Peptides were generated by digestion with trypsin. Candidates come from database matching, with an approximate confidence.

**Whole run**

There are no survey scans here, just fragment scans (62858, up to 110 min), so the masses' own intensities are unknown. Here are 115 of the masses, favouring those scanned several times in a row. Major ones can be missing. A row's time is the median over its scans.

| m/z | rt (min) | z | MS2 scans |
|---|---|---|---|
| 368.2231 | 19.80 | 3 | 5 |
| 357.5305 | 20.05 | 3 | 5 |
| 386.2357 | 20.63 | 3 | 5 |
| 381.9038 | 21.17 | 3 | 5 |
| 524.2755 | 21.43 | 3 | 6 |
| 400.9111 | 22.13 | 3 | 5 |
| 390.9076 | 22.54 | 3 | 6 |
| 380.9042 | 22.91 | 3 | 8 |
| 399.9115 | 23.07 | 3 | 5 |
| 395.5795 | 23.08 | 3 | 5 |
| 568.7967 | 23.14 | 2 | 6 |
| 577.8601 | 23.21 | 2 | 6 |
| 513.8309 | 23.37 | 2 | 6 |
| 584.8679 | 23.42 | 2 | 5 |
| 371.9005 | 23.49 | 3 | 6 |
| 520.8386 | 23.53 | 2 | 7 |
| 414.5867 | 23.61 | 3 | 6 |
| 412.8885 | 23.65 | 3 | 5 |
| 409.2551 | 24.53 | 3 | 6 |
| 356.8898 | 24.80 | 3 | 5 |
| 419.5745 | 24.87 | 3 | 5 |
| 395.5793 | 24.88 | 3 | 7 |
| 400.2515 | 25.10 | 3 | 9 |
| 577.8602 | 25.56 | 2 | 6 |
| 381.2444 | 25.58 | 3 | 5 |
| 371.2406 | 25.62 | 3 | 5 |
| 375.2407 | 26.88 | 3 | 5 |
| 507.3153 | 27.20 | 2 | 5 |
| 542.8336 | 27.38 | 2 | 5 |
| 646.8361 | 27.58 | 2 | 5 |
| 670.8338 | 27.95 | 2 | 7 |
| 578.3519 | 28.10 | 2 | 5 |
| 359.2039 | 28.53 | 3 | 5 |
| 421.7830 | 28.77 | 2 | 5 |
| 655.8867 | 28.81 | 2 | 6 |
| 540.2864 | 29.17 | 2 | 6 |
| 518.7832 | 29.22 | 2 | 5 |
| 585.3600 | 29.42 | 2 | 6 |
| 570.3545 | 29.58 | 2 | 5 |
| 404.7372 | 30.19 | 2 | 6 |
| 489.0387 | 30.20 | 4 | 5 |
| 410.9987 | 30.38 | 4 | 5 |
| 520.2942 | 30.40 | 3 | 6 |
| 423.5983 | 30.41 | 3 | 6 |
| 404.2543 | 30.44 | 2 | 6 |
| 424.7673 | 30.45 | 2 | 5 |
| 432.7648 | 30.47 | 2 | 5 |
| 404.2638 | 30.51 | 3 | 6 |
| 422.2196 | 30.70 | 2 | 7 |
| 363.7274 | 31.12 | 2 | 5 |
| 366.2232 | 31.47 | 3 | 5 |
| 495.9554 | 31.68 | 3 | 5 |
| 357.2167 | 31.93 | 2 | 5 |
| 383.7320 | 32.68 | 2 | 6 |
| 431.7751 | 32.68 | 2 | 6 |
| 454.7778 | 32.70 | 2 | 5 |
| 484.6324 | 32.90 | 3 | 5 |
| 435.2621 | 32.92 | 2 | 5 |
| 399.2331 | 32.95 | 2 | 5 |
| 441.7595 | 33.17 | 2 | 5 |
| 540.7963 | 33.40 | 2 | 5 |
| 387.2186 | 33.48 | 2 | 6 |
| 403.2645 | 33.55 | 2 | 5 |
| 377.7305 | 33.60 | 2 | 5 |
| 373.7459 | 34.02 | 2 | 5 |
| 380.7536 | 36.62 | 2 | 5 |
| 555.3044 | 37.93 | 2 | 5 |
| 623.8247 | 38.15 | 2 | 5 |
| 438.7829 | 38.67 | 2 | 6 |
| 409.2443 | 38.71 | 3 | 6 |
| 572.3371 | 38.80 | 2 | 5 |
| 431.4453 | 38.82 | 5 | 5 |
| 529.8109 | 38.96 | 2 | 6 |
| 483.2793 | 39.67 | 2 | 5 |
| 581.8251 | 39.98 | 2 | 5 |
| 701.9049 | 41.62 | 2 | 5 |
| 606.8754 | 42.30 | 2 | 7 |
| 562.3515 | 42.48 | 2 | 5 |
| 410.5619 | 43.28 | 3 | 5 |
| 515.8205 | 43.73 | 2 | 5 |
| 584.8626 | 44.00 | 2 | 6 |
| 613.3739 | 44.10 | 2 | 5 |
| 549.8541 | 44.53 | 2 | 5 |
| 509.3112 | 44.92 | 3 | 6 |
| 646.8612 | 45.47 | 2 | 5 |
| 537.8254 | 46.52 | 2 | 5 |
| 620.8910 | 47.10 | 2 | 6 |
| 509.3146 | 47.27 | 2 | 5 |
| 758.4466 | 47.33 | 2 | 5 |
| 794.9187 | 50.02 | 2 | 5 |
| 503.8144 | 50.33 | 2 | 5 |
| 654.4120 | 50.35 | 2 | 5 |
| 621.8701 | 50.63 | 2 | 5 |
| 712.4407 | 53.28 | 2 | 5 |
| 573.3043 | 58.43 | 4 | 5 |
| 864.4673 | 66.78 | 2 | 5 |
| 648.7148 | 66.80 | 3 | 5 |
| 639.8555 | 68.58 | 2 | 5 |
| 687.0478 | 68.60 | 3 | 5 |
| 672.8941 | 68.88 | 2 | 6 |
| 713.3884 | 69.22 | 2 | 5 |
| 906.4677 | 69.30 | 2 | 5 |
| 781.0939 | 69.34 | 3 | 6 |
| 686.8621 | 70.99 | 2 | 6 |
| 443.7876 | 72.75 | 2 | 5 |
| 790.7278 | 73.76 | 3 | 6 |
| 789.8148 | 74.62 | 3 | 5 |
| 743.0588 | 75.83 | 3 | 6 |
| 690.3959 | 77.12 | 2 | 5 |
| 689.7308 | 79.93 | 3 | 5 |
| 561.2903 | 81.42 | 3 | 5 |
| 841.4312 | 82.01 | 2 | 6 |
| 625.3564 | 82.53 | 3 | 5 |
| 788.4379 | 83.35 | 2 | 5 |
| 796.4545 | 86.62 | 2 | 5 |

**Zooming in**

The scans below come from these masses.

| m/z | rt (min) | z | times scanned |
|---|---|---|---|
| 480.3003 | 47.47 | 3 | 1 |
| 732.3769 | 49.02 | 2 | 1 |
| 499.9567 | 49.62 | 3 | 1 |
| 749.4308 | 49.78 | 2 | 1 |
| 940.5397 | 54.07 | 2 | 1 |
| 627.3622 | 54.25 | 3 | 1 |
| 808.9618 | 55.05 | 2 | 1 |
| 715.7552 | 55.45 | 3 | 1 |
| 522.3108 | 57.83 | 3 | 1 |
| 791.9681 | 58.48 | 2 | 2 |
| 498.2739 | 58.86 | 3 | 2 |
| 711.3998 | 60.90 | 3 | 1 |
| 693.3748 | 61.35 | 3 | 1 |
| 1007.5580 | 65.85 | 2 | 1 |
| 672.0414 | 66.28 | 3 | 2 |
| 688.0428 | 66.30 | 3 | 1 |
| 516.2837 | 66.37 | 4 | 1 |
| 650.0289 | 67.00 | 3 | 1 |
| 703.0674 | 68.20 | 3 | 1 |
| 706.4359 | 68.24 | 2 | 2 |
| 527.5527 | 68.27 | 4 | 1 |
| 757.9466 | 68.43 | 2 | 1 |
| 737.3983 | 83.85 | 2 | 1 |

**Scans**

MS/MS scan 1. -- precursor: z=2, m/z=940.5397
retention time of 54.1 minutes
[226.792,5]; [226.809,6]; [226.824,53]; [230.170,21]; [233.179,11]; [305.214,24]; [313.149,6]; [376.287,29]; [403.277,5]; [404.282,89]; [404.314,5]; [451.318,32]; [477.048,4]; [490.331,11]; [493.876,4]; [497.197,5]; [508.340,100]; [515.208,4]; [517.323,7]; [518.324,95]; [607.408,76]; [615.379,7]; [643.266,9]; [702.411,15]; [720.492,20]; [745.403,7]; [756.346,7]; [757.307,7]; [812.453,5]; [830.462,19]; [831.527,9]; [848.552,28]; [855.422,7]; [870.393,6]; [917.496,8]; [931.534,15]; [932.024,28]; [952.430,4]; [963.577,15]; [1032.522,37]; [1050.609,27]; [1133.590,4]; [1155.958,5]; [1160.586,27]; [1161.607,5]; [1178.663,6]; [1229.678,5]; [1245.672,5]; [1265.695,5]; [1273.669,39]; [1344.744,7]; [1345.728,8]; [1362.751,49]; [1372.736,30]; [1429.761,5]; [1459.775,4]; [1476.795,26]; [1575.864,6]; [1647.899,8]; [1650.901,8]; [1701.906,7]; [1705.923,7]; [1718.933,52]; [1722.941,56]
Ion assignments:
451.318	y1
508.340	y2
607.408	y3
720.492	y4
848.552	y5
963.577	y6
1050.609	y7
1178.663	y8
1265.695	y9
1362.751	y10
1476.795	y11
404.282	b1
518.324	b2
615.379	b3
702.411	b4
830.462	b5
917.496	b6
1032.522	b7
1160.586	b8
1273.669	b9
1372.736	b10
1429.761	b11
831.527	y5-NH3
1344.744	y10-H2O
1345.728	y10-NH3
1459.775	y11-NH3
812.453	b5-H2O
376.287	a1
490.331	a2
1245.672	a9
931.534	prec-H2O 2+
932.024	prec-NH3 2+
313.149	internal-PSQ
515.208	internal-PSQSD
643.266	internal-PSQSDQ
305.214	whole tag
Likeliest peptide: [+304.2071]-VNPSQSDQIVGK[+304.2071] - 99%

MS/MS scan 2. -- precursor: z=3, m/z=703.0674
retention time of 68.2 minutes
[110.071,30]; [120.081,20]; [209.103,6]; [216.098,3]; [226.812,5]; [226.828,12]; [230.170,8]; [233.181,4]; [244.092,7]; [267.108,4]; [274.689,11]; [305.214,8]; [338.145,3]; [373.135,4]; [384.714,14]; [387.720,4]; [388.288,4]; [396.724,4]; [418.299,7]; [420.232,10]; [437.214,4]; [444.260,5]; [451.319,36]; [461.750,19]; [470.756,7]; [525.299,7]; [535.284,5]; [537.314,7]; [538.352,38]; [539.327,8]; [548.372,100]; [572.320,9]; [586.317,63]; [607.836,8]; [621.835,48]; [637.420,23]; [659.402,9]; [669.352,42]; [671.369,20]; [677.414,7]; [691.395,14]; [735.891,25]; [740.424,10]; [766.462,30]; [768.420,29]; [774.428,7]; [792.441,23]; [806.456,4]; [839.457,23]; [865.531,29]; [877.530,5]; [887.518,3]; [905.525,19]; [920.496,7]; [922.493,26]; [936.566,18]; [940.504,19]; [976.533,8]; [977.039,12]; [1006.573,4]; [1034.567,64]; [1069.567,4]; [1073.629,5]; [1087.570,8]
Ion assignments:
451.319	y1
538.352	y2
637.420	y3
766.462	y4
865.531	y5
936.566	y6
1073.629	y7
537.314	y7 2+
418.299	b1
691.395	b4
792.441	b5
905.525	b6
1034.567	b7
586.317	b8 2+
621.835	b9 2+
671.369	b10 2+
735.891	b11 2+
774.428	b5-H2O
887.518	b6-H2O
877.530	a6
1006.573	a7
209.103	internal-HA
267.108	internal-EH
338.145	internal-EHA
437.214	internal-EHAV
110.071	imm(H)
305.214	whole tag
Likeliest peptide: [+304.2071]-LSGETLEHAVEVSK[+304.2071] - 99%

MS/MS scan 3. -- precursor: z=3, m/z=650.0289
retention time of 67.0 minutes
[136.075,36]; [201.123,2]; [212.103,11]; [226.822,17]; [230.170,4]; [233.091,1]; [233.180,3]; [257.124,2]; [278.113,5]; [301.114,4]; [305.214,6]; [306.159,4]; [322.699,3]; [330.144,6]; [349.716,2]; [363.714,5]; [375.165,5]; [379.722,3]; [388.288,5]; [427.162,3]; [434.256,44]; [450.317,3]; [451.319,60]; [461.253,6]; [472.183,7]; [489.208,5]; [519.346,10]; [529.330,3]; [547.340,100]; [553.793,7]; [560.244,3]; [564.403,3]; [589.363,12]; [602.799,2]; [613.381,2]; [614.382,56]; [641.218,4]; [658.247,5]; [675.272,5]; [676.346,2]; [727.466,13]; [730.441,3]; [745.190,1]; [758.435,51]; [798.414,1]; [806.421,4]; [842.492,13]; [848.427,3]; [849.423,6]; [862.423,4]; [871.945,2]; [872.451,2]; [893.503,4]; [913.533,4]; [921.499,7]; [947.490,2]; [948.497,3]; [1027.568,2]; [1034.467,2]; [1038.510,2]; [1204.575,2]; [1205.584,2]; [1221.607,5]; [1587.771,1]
Ion assignments:
451.319	y1
614.382	y2
727.466	y3
842.492	y4
913.533	y5
1027.568	y6
434.256	b1
547.340	b2
758.435	b4
921.499	b5
1221.607	b8
529.330	b2-H2O
1204.575	b8-NH3
519.346	a2
730.441	a4
893.503	a5
212.103	internal-PN
278.113	internal-NY
301.114	internal-NAD
375.165	internal-PNY
489.208	internal-PNYN
560.244	internal-PNYNA
675.272	internal-PNYNAD
136.075	imm(Y)
305.214	whole tag
1205.584	b8-NH3 isotope
Likeliest peptide: [+304.2071]-EIPNYNADLYK[+304.2071] - 99%
Likely also present: [+304.2071]-GLNHEFK[+304.2071]EGDWAVAEMR, 4+, precursor 650.09. Ions: y2 306.159, b3 589.363, y6 676.346, y7 862.423, y9 1034.467

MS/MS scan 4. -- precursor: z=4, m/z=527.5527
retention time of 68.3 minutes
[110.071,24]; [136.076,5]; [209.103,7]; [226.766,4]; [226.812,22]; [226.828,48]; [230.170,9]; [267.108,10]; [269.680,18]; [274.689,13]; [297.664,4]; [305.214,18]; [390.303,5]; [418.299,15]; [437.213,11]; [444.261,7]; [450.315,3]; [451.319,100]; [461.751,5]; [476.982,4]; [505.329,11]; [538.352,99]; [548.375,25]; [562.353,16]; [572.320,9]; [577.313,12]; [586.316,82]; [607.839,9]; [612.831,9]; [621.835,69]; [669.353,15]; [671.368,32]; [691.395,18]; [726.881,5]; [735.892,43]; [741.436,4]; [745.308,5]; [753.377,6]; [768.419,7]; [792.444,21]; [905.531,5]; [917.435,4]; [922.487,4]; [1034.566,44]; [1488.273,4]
The same neutral mass as scan 2, at another charge and at about the same time. Recurring here: that scan's b6, b7, b8 2+, b9 2+, b10 2+, b11 2+, y1 and y2.
Ion assignments:
451.319	y1
538.352	y2
269.680	y2 2+
418.299	b1
505.329	b2
562.353	b3
691.395	b4
792.444	b5
905.531	b6
1034.566	b7
586.316	b8 2+
621.835	b9 2+
671.368	b10 2+
735.892	b11 2+
577.313	b8-H2O 2+
612.831	b9-H2O 2+
726.881	b11-H2O 2+
390.303	a1
209.103	internal-HA
267.108	internal-EH
437.213	internal-EHAV
110.071	imm(H)
305.214	whole tag
Likeliest peptide: [+304.2071]-LSGETLEHAVEVSK[+304.2071] - 99%

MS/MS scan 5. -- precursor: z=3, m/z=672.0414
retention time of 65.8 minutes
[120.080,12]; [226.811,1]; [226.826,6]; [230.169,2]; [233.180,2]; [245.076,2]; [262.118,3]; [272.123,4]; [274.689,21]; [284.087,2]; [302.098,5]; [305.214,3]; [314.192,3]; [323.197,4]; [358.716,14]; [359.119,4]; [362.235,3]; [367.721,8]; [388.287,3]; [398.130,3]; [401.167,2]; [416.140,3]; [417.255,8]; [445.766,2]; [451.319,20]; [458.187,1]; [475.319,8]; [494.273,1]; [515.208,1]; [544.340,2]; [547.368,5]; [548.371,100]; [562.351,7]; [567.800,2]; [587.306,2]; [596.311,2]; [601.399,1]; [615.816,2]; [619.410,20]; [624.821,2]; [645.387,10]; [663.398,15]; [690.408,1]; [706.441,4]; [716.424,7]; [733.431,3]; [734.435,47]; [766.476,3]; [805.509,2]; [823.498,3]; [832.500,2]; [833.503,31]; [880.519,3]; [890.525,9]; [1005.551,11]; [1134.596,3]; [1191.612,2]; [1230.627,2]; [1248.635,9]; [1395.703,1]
Ion assignments:
451.319	y1
548.371	y2
274.689	y2 2+
619.410	y3
766.476	y4
823.498	y5
880.519	y6
362.235	b1
475.319	b2
562.351	b3
663.398	b4
734.435	b5
833.503	b6
890.525	b7
1005.551	b8
1134.596	b9
1191.612	b10
1248.635	b11
1395.703	b12
601.399	y3-H2O
544.340	b3-H2O
645.387	b4-H2O
716.424	b5-H2O
1230.627	b11-H2O
706.441	a5
805.509	a6
245.076	internal-DE
262.118	internal-GGF
272.123	internal-VGD
284.087	internal-GDE-H2O
302.098	internal-GDE
359.119	internal-GDEG
401.167	internal-VGDE
120.080	imm(F)
305.214	whole tag
Likeliest peptide: [+304.2071]-GLSTAVGDEGGFAPK[+304.2071] - 99%

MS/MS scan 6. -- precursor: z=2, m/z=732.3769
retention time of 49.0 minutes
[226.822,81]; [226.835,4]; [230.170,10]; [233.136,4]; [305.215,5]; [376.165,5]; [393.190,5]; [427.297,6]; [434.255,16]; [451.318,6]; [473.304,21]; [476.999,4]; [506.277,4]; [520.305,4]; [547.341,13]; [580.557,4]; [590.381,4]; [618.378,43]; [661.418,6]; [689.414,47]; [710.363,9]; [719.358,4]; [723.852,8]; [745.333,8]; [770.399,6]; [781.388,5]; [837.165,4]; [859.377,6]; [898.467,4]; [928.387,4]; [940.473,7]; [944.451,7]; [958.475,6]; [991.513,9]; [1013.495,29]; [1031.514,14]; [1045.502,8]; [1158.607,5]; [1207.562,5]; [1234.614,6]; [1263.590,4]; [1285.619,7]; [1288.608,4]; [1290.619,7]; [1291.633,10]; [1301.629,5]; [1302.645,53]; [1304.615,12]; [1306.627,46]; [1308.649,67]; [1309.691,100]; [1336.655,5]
Ion assignments:
393.190	y3
506.277	y4
781.388	y7
944.451	y8
1045.502	y9
520.305	b2
770.399	b4
958.475	b6
1158.607	b8
376.165	y3-NH3
940.473	b6-H2O
305.215	whole tag
Likeliest peptide: [+304.2071]-NTYSSTLSMR - 90%

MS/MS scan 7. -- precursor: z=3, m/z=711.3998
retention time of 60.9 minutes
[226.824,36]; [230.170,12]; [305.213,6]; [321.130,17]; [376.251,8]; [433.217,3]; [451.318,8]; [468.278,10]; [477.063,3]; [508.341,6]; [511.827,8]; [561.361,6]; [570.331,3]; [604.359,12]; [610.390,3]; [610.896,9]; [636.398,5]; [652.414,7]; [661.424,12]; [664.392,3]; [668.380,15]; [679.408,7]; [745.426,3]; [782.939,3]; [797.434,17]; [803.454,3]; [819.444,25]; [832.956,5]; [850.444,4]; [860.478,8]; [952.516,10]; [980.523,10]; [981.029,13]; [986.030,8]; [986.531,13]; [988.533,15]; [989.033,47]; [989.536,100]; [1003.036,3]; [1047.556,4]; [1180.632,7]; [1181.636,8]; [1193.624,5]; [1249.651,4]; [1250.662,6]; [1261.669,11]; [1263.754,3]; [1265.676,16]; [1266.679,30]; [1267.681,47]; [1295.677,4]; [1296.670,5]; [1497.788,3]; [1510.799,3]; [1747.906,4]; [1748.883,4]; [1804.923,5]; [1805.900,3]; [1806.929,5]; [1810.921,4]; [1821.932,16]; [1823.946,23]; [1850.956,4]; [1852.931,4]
Ion assignments:
451.318	y1
508.341	y2
636.398	y3
668.380	y9 2+
832.956	y12 2+
468.278	b1
797.434	b4
819.444	y5-NH3
664.392	b3-H2O
305.213	whole tag
Likeliest peptide: [+304.2071]-YTIDLTERAEQGK[+304.2071] - 90%
Likely also present: [+304.2071]-AIDQAGIQFR, 2+, precursor 711.90. Ions: b3 604.359, b5 803.454, b6 860.478, y9 1047.556

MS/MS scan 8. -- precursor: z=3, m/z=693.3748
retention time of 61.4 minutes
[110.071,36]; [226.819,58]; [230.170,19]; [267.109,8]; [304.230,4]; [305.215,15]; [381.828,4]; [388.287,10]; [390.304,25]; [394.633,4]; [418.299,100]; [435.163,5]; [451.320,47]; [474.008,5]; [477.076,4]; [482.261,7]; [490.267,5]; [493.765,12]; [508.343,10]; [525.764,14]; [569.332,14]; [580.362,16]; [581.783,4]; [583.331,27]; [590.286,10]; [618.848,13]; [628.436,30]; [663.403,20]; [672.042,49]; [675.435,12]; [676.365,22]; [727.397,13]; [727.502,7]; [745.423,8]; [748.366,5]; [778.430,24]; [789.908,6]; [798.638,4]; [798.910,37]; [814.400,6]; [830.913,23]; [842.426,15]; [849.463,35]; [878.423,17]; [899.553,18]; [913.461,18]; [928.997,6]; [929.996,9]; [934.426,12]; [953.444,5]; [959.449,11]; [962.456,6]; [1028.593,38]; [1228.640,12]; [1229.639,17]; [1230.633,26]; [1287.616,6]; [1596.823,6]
Ion assignments:
451.320	y1
580.362	y2
727.397	y3
842.426	y4
913.461	y5
525.764	y6 2+
590.286	y7 2+
830.913	y12 2+
418.299	b1
628.436	b3
727.502	b4
899.553	b6
1028.593	b7
583.331	b8 2+
618.848	b9 2+
676.365	b10 2+
814.400	b12 2+
663.403	y3-CH4SO
778.430	y4-CH4SO
849.463	y5-CH4SO
493.765	y6-CH4SO 2+
1287.616	y9-CH4SO
1596.823	y12-CH4SO
798.910	y12-CH4SO 2+
390.304	a1
672.042	prec-CH4SO 3+
267.109	internal-EH
482.261	internal-PIVGD
110.071	imm(H)
305.215	whole tag
Likeliest peptide: [+304.2071]-IPIVGDEHADM[+15.9949]EK[+304.2071] - 99%

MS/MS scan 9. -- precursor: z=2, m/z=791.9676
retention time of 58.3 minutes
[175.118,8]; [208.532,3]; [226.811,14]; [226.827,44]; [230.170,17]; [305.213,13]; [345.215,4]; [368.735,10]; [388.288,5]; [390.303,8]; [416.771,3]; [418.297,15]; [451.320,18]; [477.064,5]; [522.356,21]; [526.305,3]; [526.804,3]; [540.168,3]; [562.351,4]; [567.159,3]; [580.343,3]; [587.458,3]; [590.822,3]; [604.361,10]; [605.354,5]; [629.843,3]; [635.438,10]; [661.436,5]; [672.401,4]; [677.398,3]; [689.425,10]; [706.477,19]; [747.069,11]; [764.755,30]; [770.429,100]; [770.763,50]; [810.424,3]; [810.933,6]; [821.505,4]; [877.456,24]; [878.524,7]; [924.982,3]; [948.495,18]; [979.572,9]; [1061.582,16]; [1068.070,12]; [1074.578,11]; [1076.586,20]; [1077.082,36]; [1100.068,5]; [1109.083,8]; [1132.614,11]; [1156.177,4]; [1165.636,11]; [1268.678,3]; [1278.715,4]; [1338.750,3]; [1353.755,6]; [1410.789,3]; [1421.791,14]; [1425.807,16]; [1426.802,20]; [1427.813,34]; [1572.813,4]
Ion assignments:
451.320	y1
522.356	y2
635.438	y3
706.477	y4
821.505	y5
878.524	y6
979.572	y7
1165.636	y9
418.297	b1
604.361	b3
877.456	b6
948.495	b7
1061.582	b8
1132.614	b9
390.303	a1
305.213	whole tag
Likeliest peptide: [+304.2071]-LGETGDAIAK[+304.2071] - 99%

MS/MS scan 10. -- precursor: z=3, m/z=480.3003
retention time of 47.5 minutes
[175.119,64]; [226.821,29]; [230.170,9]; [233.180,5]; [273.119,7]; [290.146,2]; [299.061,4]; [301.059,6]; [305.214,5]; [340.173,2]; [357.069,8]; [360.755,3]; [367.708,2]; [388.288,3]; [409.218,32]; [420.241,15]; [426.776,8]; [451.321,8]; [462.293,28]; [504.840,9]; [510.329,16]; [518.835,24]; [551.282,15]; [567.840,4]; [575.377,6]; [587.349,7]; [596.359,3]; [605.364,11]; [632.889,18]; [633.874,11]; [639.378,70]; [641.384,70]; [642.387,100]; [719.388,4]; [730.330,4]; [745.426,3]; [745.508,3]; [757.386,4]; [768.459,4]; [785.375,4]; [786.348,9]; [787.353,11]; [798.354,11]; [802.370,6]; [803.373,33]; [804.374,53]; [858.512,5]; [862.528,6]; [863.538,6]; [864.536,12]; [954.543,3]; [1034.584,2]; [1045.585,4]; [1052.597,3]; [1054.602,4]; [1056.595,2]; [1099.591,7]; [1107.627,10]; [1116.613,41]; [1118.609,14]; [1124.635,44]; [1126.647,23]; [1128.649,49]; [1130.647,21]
Ion assignments:
175.119	y1
290.146	y2
587.349	y5
510.329	y6 2+
420.241	b1
426.776	b2 2+
462.293	b3 2+
518.835	b4 2+
575.377	b5 2+
632.889	b6 2+
273.119	y2-NH3
305.214	whole tag
Likeliest peptide: [+304.2071]-DK[+304.2071]AILDR - 99%

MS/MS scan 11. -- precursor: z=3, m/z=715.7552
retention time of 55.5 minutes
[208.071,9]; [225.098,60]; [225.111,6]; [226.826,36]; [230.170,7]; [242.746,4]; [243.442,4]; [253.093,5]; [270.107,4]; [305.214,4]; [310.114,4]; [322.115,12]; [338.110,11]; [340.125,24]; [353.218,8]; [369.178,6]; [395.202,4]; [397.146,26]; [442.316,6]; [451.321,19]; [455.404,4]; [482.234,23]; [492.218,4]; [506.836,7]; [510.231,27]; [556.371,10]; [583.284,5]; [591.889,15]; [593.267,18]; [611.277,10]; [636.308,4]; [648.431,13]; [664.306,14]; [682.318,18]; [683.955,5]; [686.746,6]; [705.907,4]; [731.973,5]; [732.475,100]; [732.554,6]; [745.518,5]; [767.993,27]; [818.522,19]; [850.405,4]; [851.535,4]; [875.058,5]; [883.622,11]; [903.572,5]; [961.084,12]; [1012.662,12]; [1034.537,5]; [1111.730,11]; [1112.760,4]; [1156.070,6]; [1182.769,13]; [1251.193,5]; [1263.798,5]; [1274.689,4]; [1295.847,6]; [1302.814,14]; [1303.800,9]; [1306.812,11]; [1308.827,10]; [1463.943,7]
Ion assignments:
451.321	y1
883.622	y2
442.316	y2 2+
1012.662	y3
506.836	y3 2+
1111.730	y4
556.371	y4 2+
1182.769	y5
591.889	y5 2+
1295.847	y6
648.431	y6 2+
683.955	y7 2+
1463.943	y8
732.475	y8 2+
767.993	y9 2+
818.522	y10 2+
875.058	y11 2+
903.572	y12 2+
961.084	y13 2+
686.746	y14 3+
225.098	b2
340.125	b3
397.146	b4
510.231	b5
611.277	b6
682.318	b7
850.405	b9
322.115	b3-H2O
492.218	b5-H2O
593.267	b6-H2O
664.306	b7-H2O
482.234	a5
583.284	a6
253.093	internal-HD
310.114	internal-HDG
353.218	internal-APAI
305.214	whole tag
Likeliest peptide: SHDGLTAPAIAVEK[+304.2071]K[+304.2071] - 99%

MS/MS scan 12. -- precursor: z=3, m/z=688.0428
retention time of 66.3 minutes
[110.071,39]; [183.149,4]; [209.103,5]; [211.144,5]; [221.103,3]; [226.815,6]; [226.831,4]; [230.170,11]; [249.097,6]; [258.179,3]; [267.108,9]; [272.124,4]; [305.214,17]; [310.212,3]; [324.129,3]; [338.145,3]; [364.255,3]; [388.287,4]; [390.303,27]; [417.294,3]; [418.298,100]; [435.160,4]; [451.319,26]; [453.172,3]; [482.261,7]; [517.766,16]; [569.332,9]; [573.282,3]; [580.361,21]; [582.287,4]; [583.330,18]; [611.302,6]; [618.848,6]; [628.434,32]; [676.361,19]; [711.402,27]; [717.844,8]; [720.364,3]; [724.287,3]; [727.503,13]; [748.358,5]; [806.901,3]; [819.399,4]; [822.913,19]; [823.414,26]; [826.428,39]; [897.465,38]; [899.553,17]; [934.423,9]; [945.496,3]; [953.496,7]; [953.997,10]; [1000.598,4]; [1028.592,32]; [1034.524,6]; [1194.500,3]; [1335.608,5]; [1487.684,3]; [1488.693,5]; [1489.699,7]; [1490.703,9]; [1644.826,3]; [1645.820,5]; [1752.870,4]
Against scan 8, the neutral mass is about 16.00 Da lighter. The peaks in common include scan 8's b4, b6, b7, b8 2+, b9 2+, b10 2+, y1 and y2. Moved by the same mass, divided by the ion's charge: that scan's y3 to 711.402, y4 to 826.428, y5 to 897.465, y6 2+ to 517.766, y7 2+ to 582.287.
Ion assignments:
451.319	y1
580.361	y2
711.402	y3
826.428	y4
897.465	y5
1034.524	y6
517.766	y6 2+
582.287	y7 2+
1335.608	y9
717.844	y10 2+
1644.826	y12
822.913	y12 2+
418.298	b1
628.434	b3
727.503	b4
899.553	b6
1028.592	b7
583.330	b8 2+
618.848	b9 2+
676.361	b10 2+
573.282	y7-H2O 2+
390.303	a1
1000.598	a7
183.149	internal-PI-CO
209.103	internal-HA
211.144	internal-PI
249.097	internal-EH-H2O
267.108	internal-EH
272.124	internal-VGD
310.212	internal-PIV
324.129	internal-HAD
338.145	internal-EHA
453.172	internal-DEHA
482.261	internal-PIVGD
611.302	internal-PIVGDE
110.071	imm(H)
305.214	whole tag
823.414	y12 2+ isotope
1645.820	y12 isotope
Likeliest peptide: [+304.2071]-IPIVGDEHADMEK[+304.2071] - 99%

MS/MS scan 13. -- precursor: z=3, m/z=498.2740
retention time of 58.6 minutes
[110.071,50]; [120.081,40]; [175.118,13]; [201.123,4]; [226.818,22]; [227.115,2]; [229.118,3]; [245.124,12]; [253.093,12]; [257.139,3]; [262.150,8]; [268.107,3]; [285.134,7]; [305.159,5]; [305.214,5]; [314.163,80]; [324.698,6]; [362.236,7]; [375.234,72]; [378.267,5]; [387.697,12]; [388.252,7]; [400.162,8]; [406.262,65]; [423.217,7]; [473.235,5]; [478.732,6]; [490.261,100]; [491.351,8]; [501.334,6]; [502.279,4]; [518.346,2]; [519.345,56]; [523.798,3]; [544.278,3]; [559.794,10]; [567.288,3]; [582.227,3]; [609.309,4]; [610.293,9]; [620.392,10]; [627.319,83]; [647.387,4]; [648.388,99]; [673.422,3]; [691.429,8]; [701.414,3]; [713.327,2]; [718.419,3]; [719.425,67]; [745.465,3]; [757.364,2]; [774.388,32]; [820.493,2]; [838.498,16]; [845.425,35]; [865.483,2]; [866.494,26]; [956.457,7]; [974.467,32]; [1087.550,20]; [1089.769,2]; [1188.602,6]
Ion assignments:
175.118	y1
262.150	y2
375.234	y3
490.261	y4
627.319	y5
314.163	y5 2+
774.388	y6
387.697	y6 2+
845.425	y7
423.217	y7 2+
974.467	y8
1087.550	y9
544.278	y9 2+
406.262	b1
519.345	b2
648.388	b3
719.425	b4
866.494	b5
502.279	b6 2+
559.794	b7 2+
245.124	y2-NH3
473.235	y4-NH3
609.309	y5-H2O
610.293	y5-NH3
305.159	y5-H2O 2+
757.364	y6-NH3
956.457	y8-H2O
478.732	y8-H2O 2+
501.334	b2-H2O
701.414	b4-H2O
378.267	a1
491.351	a2
620.392	a3
691.429	a4
838.498	a5
201.123	internal-LS
229.118	internal-DL
253.093	internal-HD
257.139	internal-FH-CO
285.134	internal-FH
400.162	internal-FHD
110.071	imm(H)
120.081	imm(F)
305.214	whole tag
Likeliest peptide: [+304.2071]-TIEAFHDLSR - 99%

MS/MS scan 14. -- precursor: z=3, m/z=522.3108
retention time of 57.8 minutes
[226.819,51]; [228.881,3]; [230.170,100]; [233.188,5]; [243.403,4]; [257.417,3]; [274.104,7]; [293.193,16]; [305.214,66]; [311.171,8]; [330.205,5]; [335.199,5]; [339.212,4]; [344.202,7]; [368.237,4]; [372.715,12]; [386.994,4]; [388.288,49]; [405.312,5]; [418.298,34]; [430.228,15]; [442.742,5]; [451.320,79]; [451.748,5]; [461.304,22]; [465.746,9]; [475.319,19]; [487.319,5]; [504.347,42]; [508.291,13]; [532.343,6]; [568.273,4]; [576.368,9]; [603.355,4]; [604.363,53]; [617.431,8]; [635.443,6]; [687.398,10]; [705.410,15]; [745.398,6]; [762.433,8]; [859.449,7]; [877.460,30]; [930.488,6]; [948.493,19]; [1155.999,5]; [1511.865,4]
Ion assignments: -
Likeliest peptide: no reliable match

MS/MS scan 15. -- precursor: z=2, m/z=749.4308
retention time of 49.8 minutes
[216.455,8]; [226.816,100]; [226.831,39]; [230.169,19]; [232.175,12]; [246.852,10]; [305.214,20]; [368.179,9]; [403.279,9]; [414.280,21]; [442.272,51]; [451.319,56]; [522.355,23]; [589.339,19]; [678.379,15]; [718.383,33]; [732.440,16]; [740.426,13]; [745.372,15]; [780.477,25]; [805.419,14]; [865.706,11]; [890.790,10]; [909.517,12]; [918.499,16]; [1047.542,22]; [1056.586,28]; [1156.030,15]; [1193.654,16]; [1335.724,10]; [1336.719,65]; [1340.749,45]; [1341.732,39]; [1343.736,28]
Ion assignments:
451.319	y1
780.477	y4
909.517	y5
1056.586	y6
442.272	b1
589.339	b2
718.383	b3
805.419	b4
918.499	b5
1047.542	b6
414.280	a1
740.426	prec-H2O 2+
305.214	whole tag
Likeliest peptide: [+304.2071]-HFESIEK[+304.2071] - 99%

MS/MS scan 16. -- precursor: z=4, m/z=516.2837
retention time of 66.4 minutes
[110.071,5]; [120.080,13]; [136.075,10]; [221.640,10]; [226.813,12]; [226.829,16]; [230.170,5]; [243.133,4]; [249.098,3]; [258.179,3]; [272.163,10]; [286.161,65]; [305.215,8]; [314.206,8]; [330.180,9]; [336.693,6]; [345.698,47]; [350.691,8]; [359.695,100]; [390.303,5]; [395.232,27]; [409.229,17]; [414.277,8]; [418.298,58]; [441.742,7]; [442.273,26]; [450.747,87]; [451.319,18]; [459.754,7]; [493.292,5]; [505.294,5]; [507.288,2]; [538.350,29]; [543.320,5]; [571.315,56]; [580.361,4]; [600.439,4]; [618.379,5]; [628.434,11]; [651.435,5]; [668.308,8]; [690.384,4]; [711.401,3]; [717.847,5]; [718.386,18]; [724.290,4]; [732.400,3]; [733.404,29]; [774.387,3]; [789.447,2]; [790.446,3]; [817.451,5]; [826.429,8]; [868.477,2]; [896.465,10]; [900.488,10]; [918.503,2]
The same neutral mass as scan 12, in a different charge state and at about the same time. Shared peaks include that scan's b1, b3, y1, y2, y3, y4 and y10 2+.
Ion assignments:
451.319	y1
580.361	y2
711.401	y3
826.429	y4
668.308	y9 2+
717.847	y10 2+
774.387	y11 2+
418.298	b1
628.434	b3
390.303	a1
600.439	a3
110.071	imm(H)
305.215	whole tag
Likeliest peptide: [+304.2071]-IPIVGDEHADMEK[+304.2071] - 99%
Likely also present: [+304.2071]-EALDYISK[+304.2071], 3+, precursor 516.30. Ions: b2 505.294, y2 538.350, b3 618.379, y3 651.435, b4 733.404, b5 896.465

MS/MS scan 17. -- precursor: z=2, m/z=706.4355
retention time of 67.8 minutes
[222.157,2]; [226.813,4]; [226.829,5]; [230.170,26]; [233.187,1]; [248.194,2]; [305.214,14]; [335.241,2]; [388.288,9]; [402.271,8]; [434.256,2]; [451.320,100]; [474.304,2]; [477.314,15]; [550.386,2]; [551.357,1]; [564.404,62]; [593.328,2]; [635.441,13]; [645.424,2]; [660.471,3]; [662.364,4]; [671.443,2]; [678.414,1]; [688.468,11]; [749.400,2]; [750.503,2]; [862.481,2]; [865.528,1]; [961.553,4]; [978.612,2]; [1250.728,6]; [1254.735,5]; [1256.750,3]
Ion assignments:
451.320	y1
550.386	y2
750.503	y4
865.528	y5
978.612	y6
434.256	b1
662.364	b3
749.400	b4
862.481	b5
961.553	b6
305.214	whole tag
Likeliest peptide: [+304.2071]-ELDSLVK[+304.2071] - 99%

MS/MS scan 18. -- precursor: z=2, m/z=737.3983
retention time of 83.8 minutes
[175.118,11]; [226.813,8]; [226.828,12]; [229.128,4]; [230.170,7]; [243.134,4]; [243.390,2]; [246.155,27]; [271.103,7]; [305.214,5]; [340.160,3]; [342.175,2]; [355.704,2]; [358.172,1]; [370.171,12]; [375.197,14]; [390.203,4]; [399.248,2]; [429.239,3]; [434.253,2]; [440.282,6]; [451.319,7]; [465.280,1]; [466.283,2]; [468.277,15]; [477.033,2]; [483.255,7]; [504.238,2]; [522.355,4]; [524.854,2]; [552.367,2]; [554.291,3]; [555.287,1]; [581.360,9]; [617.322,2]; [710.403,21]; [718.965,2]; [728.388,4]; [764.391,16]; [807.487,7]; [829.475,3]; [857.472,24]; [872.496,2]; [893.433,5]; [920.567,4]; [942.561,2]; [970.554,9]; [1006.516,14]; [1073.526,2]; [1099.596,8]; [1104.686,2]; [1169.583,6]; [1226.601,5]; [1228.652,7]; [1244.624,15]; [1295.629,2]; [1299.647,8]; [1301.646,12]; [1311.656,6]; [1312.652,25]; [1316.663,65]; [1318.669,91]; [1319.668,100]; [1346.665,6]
Ion assignments:
175.118	y1
246.155	y2
375.197	y3
504.238	y4
617.322	y5
764.391	y6
893.433	y7
1006.516	y8
468.277	b1
581.360	b2
710.403	b3
857.472	b4
970.554	b5
1099.596	b6
229.128	y2-NH3
358.172	y3-NH3
440.282	a1
829.475	a4
942.561	a5
728.388	prec-H2O 2+
390.203	internal-LEF
305.214	whole tag
Likeliest peptide: [+304.2071]-YLEFLEEAR - 99%

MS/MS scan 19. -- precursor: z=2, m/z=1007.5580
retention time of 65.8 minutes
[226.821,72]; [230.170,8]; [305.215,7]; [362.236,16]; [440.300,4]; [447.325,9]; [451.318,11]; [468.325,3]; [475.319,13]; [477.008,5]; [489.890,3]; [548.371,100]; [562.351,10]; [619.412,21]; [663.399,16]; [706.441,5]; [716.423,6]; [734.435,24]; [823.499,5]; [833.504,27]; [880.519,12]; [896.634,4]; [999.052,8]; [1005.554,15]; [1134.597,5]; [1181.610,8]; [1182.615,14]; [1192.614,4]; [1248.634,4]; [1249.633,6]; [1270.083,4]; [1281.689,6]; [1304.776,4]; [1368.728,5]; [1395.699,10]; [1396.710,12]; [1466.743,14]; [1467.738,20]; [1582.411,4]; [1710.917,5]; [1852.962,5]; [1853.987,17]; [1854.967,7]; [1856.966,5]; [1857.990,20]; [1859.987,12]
The same neutral mass as scan 5, in a different charge state and at about the same time. Recurring here: scan 5's b9, b11, b12, y1, y2, y3, y5 and y6.
Ion assignments:
451.318	y1
548.371	y2
619.412	y3
823.499	y5
880.519	y6
1181.610	y9
362.236	b1
475.319	b2
562.351	b3
663.399	b4
734.435	b5
833.504	b6
1005.554	b8
1134.597	b9
1248.634	b11
1395.699	b12
1466.743	b13
716.423	b5-H2O
447.325	a2
706.441	a5
999.052	prec-NH3 2+
305.215	whole tag
1249.633	b11 isotope
1396.710	b12 isotope
1467.738	b13 isotope
Likeliest peptide: [+304.2071]-GLSTAVGDEGGFAPK[+304.2071] - 99%

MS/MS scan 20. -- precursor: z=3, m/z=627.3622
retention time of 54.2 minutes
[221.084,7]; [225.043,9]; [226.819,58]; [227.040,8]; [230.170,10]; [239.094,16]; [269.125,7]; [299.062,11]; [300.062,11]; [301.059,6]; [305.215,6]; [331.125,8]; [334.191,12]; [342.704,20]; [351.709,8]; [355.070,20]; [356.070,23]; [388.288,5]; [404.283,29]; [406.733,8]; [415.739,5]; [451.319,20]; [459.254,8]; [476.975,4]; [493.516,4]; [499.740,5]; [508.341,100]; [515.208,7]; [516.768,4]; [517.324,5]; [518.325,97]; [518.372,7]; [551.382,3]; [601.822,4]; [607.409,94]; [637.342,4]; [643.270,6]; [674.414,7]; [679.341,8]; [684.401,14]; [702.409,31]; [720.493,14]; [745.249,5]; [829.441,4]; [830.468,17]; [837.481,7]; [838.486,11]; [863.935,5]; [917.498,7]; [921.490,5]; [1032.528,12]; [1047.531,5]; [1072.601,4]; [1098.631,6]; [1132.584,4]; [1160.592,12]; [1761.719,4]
The same neutral mass as scan 1, in a different charge state and at about the same time. Shared peaks include that scan's b5, b6, b7, b8, y1, y2, y3 and y4.
Ion assignments:
451.319	y1
508.341	y2
607.409	y3
720.493	y4
404.283	b1
518.325	b2
702.409	b4
830.468	b5
917.498	b6
1032.528	b7
1160.592	b8
684.401	b4-H2O
674.414	a4
1132.584	a8
331.125	internal-QSD
515.208	internal-PSQSD
643.270	internal-PSQSDQ
305.215	whole tag
Likeliest peptide: [+304.2071]-VNPSQSDQIVGK[+304.2071] - 99%

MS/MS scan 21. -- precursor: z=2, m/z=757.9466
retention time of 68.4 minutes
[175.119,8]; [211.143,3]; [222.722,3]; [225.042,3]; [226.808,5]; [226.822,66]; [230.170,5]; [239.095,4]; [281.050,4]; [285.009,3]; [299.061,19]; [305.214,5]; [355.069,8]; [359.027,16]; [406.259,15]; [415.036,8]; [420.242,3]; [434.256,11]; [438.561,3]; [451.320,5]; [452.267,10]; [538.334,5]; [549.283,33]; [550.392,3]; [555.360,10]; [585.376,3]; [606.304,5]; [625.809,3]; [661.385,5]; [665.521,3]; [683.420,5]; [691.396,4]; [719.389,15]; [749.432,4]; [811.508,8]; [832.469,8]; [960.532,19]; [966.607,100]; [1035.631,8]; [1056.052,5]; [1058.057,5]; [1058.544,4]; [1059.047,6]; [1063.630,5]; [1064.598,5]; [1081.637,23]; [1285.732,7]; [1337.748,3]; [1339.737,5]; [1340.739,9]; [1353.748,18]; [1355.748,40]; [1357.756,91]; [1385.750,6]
Ion assignments:
175.119	y1
555.360	y5
683.420	y6
966.607	y9
1081.637	y10
434.256	b1
549.283	b2
606.304	b3
719.389	b4
832.469	b5
960.532	b6
538.334	y5-NH3
406.259	a1
691.396	a4
749.432	prec-NH3 2+
305.214	whole tag
Likeliest peptide: [+304.2071]-EN[+0.9840]GILQPIVAR - 99%

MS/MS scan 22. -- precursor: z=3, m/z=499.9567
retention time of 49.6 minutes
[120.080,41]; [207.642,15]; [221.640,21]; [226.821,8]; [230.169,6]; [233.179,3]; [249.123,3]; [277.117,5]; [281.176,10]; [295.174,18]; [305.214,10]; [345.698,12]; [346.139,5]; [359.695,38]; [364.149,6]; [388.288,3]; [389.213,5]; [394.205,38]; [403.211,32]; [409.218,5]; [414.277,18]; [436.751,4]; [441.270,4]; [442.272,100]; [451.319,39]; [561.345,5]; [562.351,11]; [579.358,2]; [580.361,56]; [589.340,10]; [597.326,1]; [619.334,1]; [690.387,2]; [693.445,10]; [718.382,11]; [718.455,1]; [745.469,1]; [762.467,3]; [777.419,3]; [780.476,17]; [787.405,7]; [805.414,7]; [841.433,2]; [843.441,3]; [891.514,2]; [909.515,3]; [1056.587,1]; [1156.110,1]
The same neutral mass as scan 15, in a different charge state and at about the same time. Shared peaks include scan 15's b1, b2, b3, b4, y1, y4, y5 and y6.
Ion assignments:
451.319	y1
580.361	y2
693.445	y3
780.476	y4
909.515	y5
1056.587	y6
442.272	b1
221.640	b1 2+
589.340	b2
295.174	b2 2+
718.382	b3
359.695	b3 2+
805.414	b4
403.211	b4 2+
562.351	y2-H2O
762.467	y4-H2O
891.514	y5-H2O
787.405	b4-H2O
394.205	b4-H2O 2+
414.277	a1
561.345	a2
690.387	a3
777.419	a4
249.123	internal-FE-CO
277.117	internal-FE
346.139	internal-FES-H2O
364.149	internal-FES
120.080	imm(F)
305.214	whole tag
Likeliest peptide: [+304.2071]-HFESIEK[+304.2071] - 99%

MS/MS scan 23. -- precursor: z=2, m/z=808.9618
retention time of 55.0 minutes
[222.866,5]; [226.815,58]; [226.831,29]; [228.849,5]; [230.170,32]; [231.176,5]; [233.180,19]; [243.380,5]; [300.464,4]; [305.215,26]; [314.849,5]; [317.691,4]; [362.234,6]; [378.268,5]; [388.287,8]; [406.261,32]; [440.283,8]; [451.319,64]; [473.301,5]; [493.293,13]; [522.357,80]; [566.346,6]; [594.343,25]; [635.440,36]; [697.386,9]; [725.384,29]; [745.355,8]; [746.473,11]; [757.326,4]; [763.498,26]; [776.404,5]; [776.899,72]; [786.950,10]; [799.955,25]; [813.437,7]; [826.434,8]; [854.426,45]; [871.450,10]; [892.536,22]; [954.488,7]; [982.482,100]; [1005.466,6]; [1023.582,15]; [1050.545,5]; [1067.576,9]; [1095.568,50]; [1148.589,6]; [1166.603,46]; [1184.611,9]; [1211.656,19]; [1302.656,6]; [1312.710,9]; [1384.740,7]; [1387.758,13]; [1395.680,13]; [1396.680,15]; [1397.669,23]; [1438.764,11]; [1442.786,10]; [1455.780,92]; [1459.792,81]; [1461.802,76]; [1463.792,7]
Ion assignments:
451.319	y1
522.357	y2
635.440	y3
763.498	y4
892.536	y5
1023.582	y6
1211.656	y8
406.261	b1
493.293	b2
594.343	b3
725.384	b4
854.426	b5
982.482	b6
1095.568	b7
1166.603	b8
746.473	y4-NH3
1148.589	b8-H2O
378.268	a1
566.346	a3
697.386	a4
826.434	a5
954.488	a6
1067.576	a7
799.955	prec-H2O 2+
305.215	whole tag
Likeliest peptide: [+304.2071]-TSTMEQIAK[+304.2071] - 99%

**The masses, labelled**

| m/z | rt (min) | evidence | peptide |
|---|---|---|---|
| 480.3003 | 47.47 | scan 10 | [+304.2071]-DK[+304.2071]AILDR |
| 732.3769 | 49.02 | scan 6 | [+304.2071]-NTYSSTLSMR |
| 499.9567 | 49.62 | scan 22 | [+304.2071]-HFESIEK[+304.2071] |
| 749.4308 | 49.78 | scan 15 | [+304.2071]-HFESIEK[+304.2071] |
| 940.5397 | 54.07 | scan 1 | [+304.2071]-VNPSQSDQIVGK[+304.2071] |
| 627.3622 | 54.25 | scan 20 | [+304.2071]-VNPSQSDQIVGK[+304.2071] |
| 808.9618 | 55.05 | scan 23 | [+304.2071]-TSTMEQIAK[+304.2071] |
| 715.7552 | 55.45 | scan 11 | SHDGLTAPAIAVEK[+304.2071]K[+304.2071] |
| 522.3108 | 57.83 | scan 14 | unknown |
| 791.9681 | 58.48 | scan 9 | [+304.2071]-LGETGDAIAK[+304.2071] |
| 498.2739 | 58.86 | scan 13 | [+304.2071]-TIEAFHDLSR |
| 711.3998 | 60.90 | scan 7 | [+304.2071]-YTIDLTERAEQGK[+304.2071] |
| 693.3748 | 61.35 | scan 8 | [+304.2071]-IPIVGDEHADM[+15.9949]EK[+304.2071] |
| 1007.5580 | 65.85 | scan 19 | [+304.2071]-GLSTAVGDEGGFAPK[+304.2071] |
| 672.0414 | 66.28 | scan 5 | [+304.2071]-GLSTAVGDEGGFAPK[+304.2071] |
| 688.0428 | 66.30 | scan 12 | [+304.2071]-IPIVGDEHADMEK[+304.2071] |
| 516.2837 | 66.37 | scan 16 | [+304.2071]-IPIVGDEHADMEK[+304.2071] |
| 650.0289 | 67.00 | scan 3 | [+304.2071]-EIPNYNADLYK[+304.2071] |
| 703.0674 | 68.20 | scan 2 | [+304.2071]-LSGETLEHAVEVSK[+304.2071] |
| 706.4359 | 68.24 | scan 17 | [+304.2071]-ELDSLVK[+304.2071] |
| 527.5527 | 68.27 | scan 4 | [+304.2071]-LSGETLEHAVEVSK[+304.2071] |
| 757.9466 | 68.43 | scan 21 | [+304.2071]-EN[+0.9840]GILQPIVAR |
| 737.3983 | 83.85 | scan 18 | [+304.2071]-YLEFLEEAR |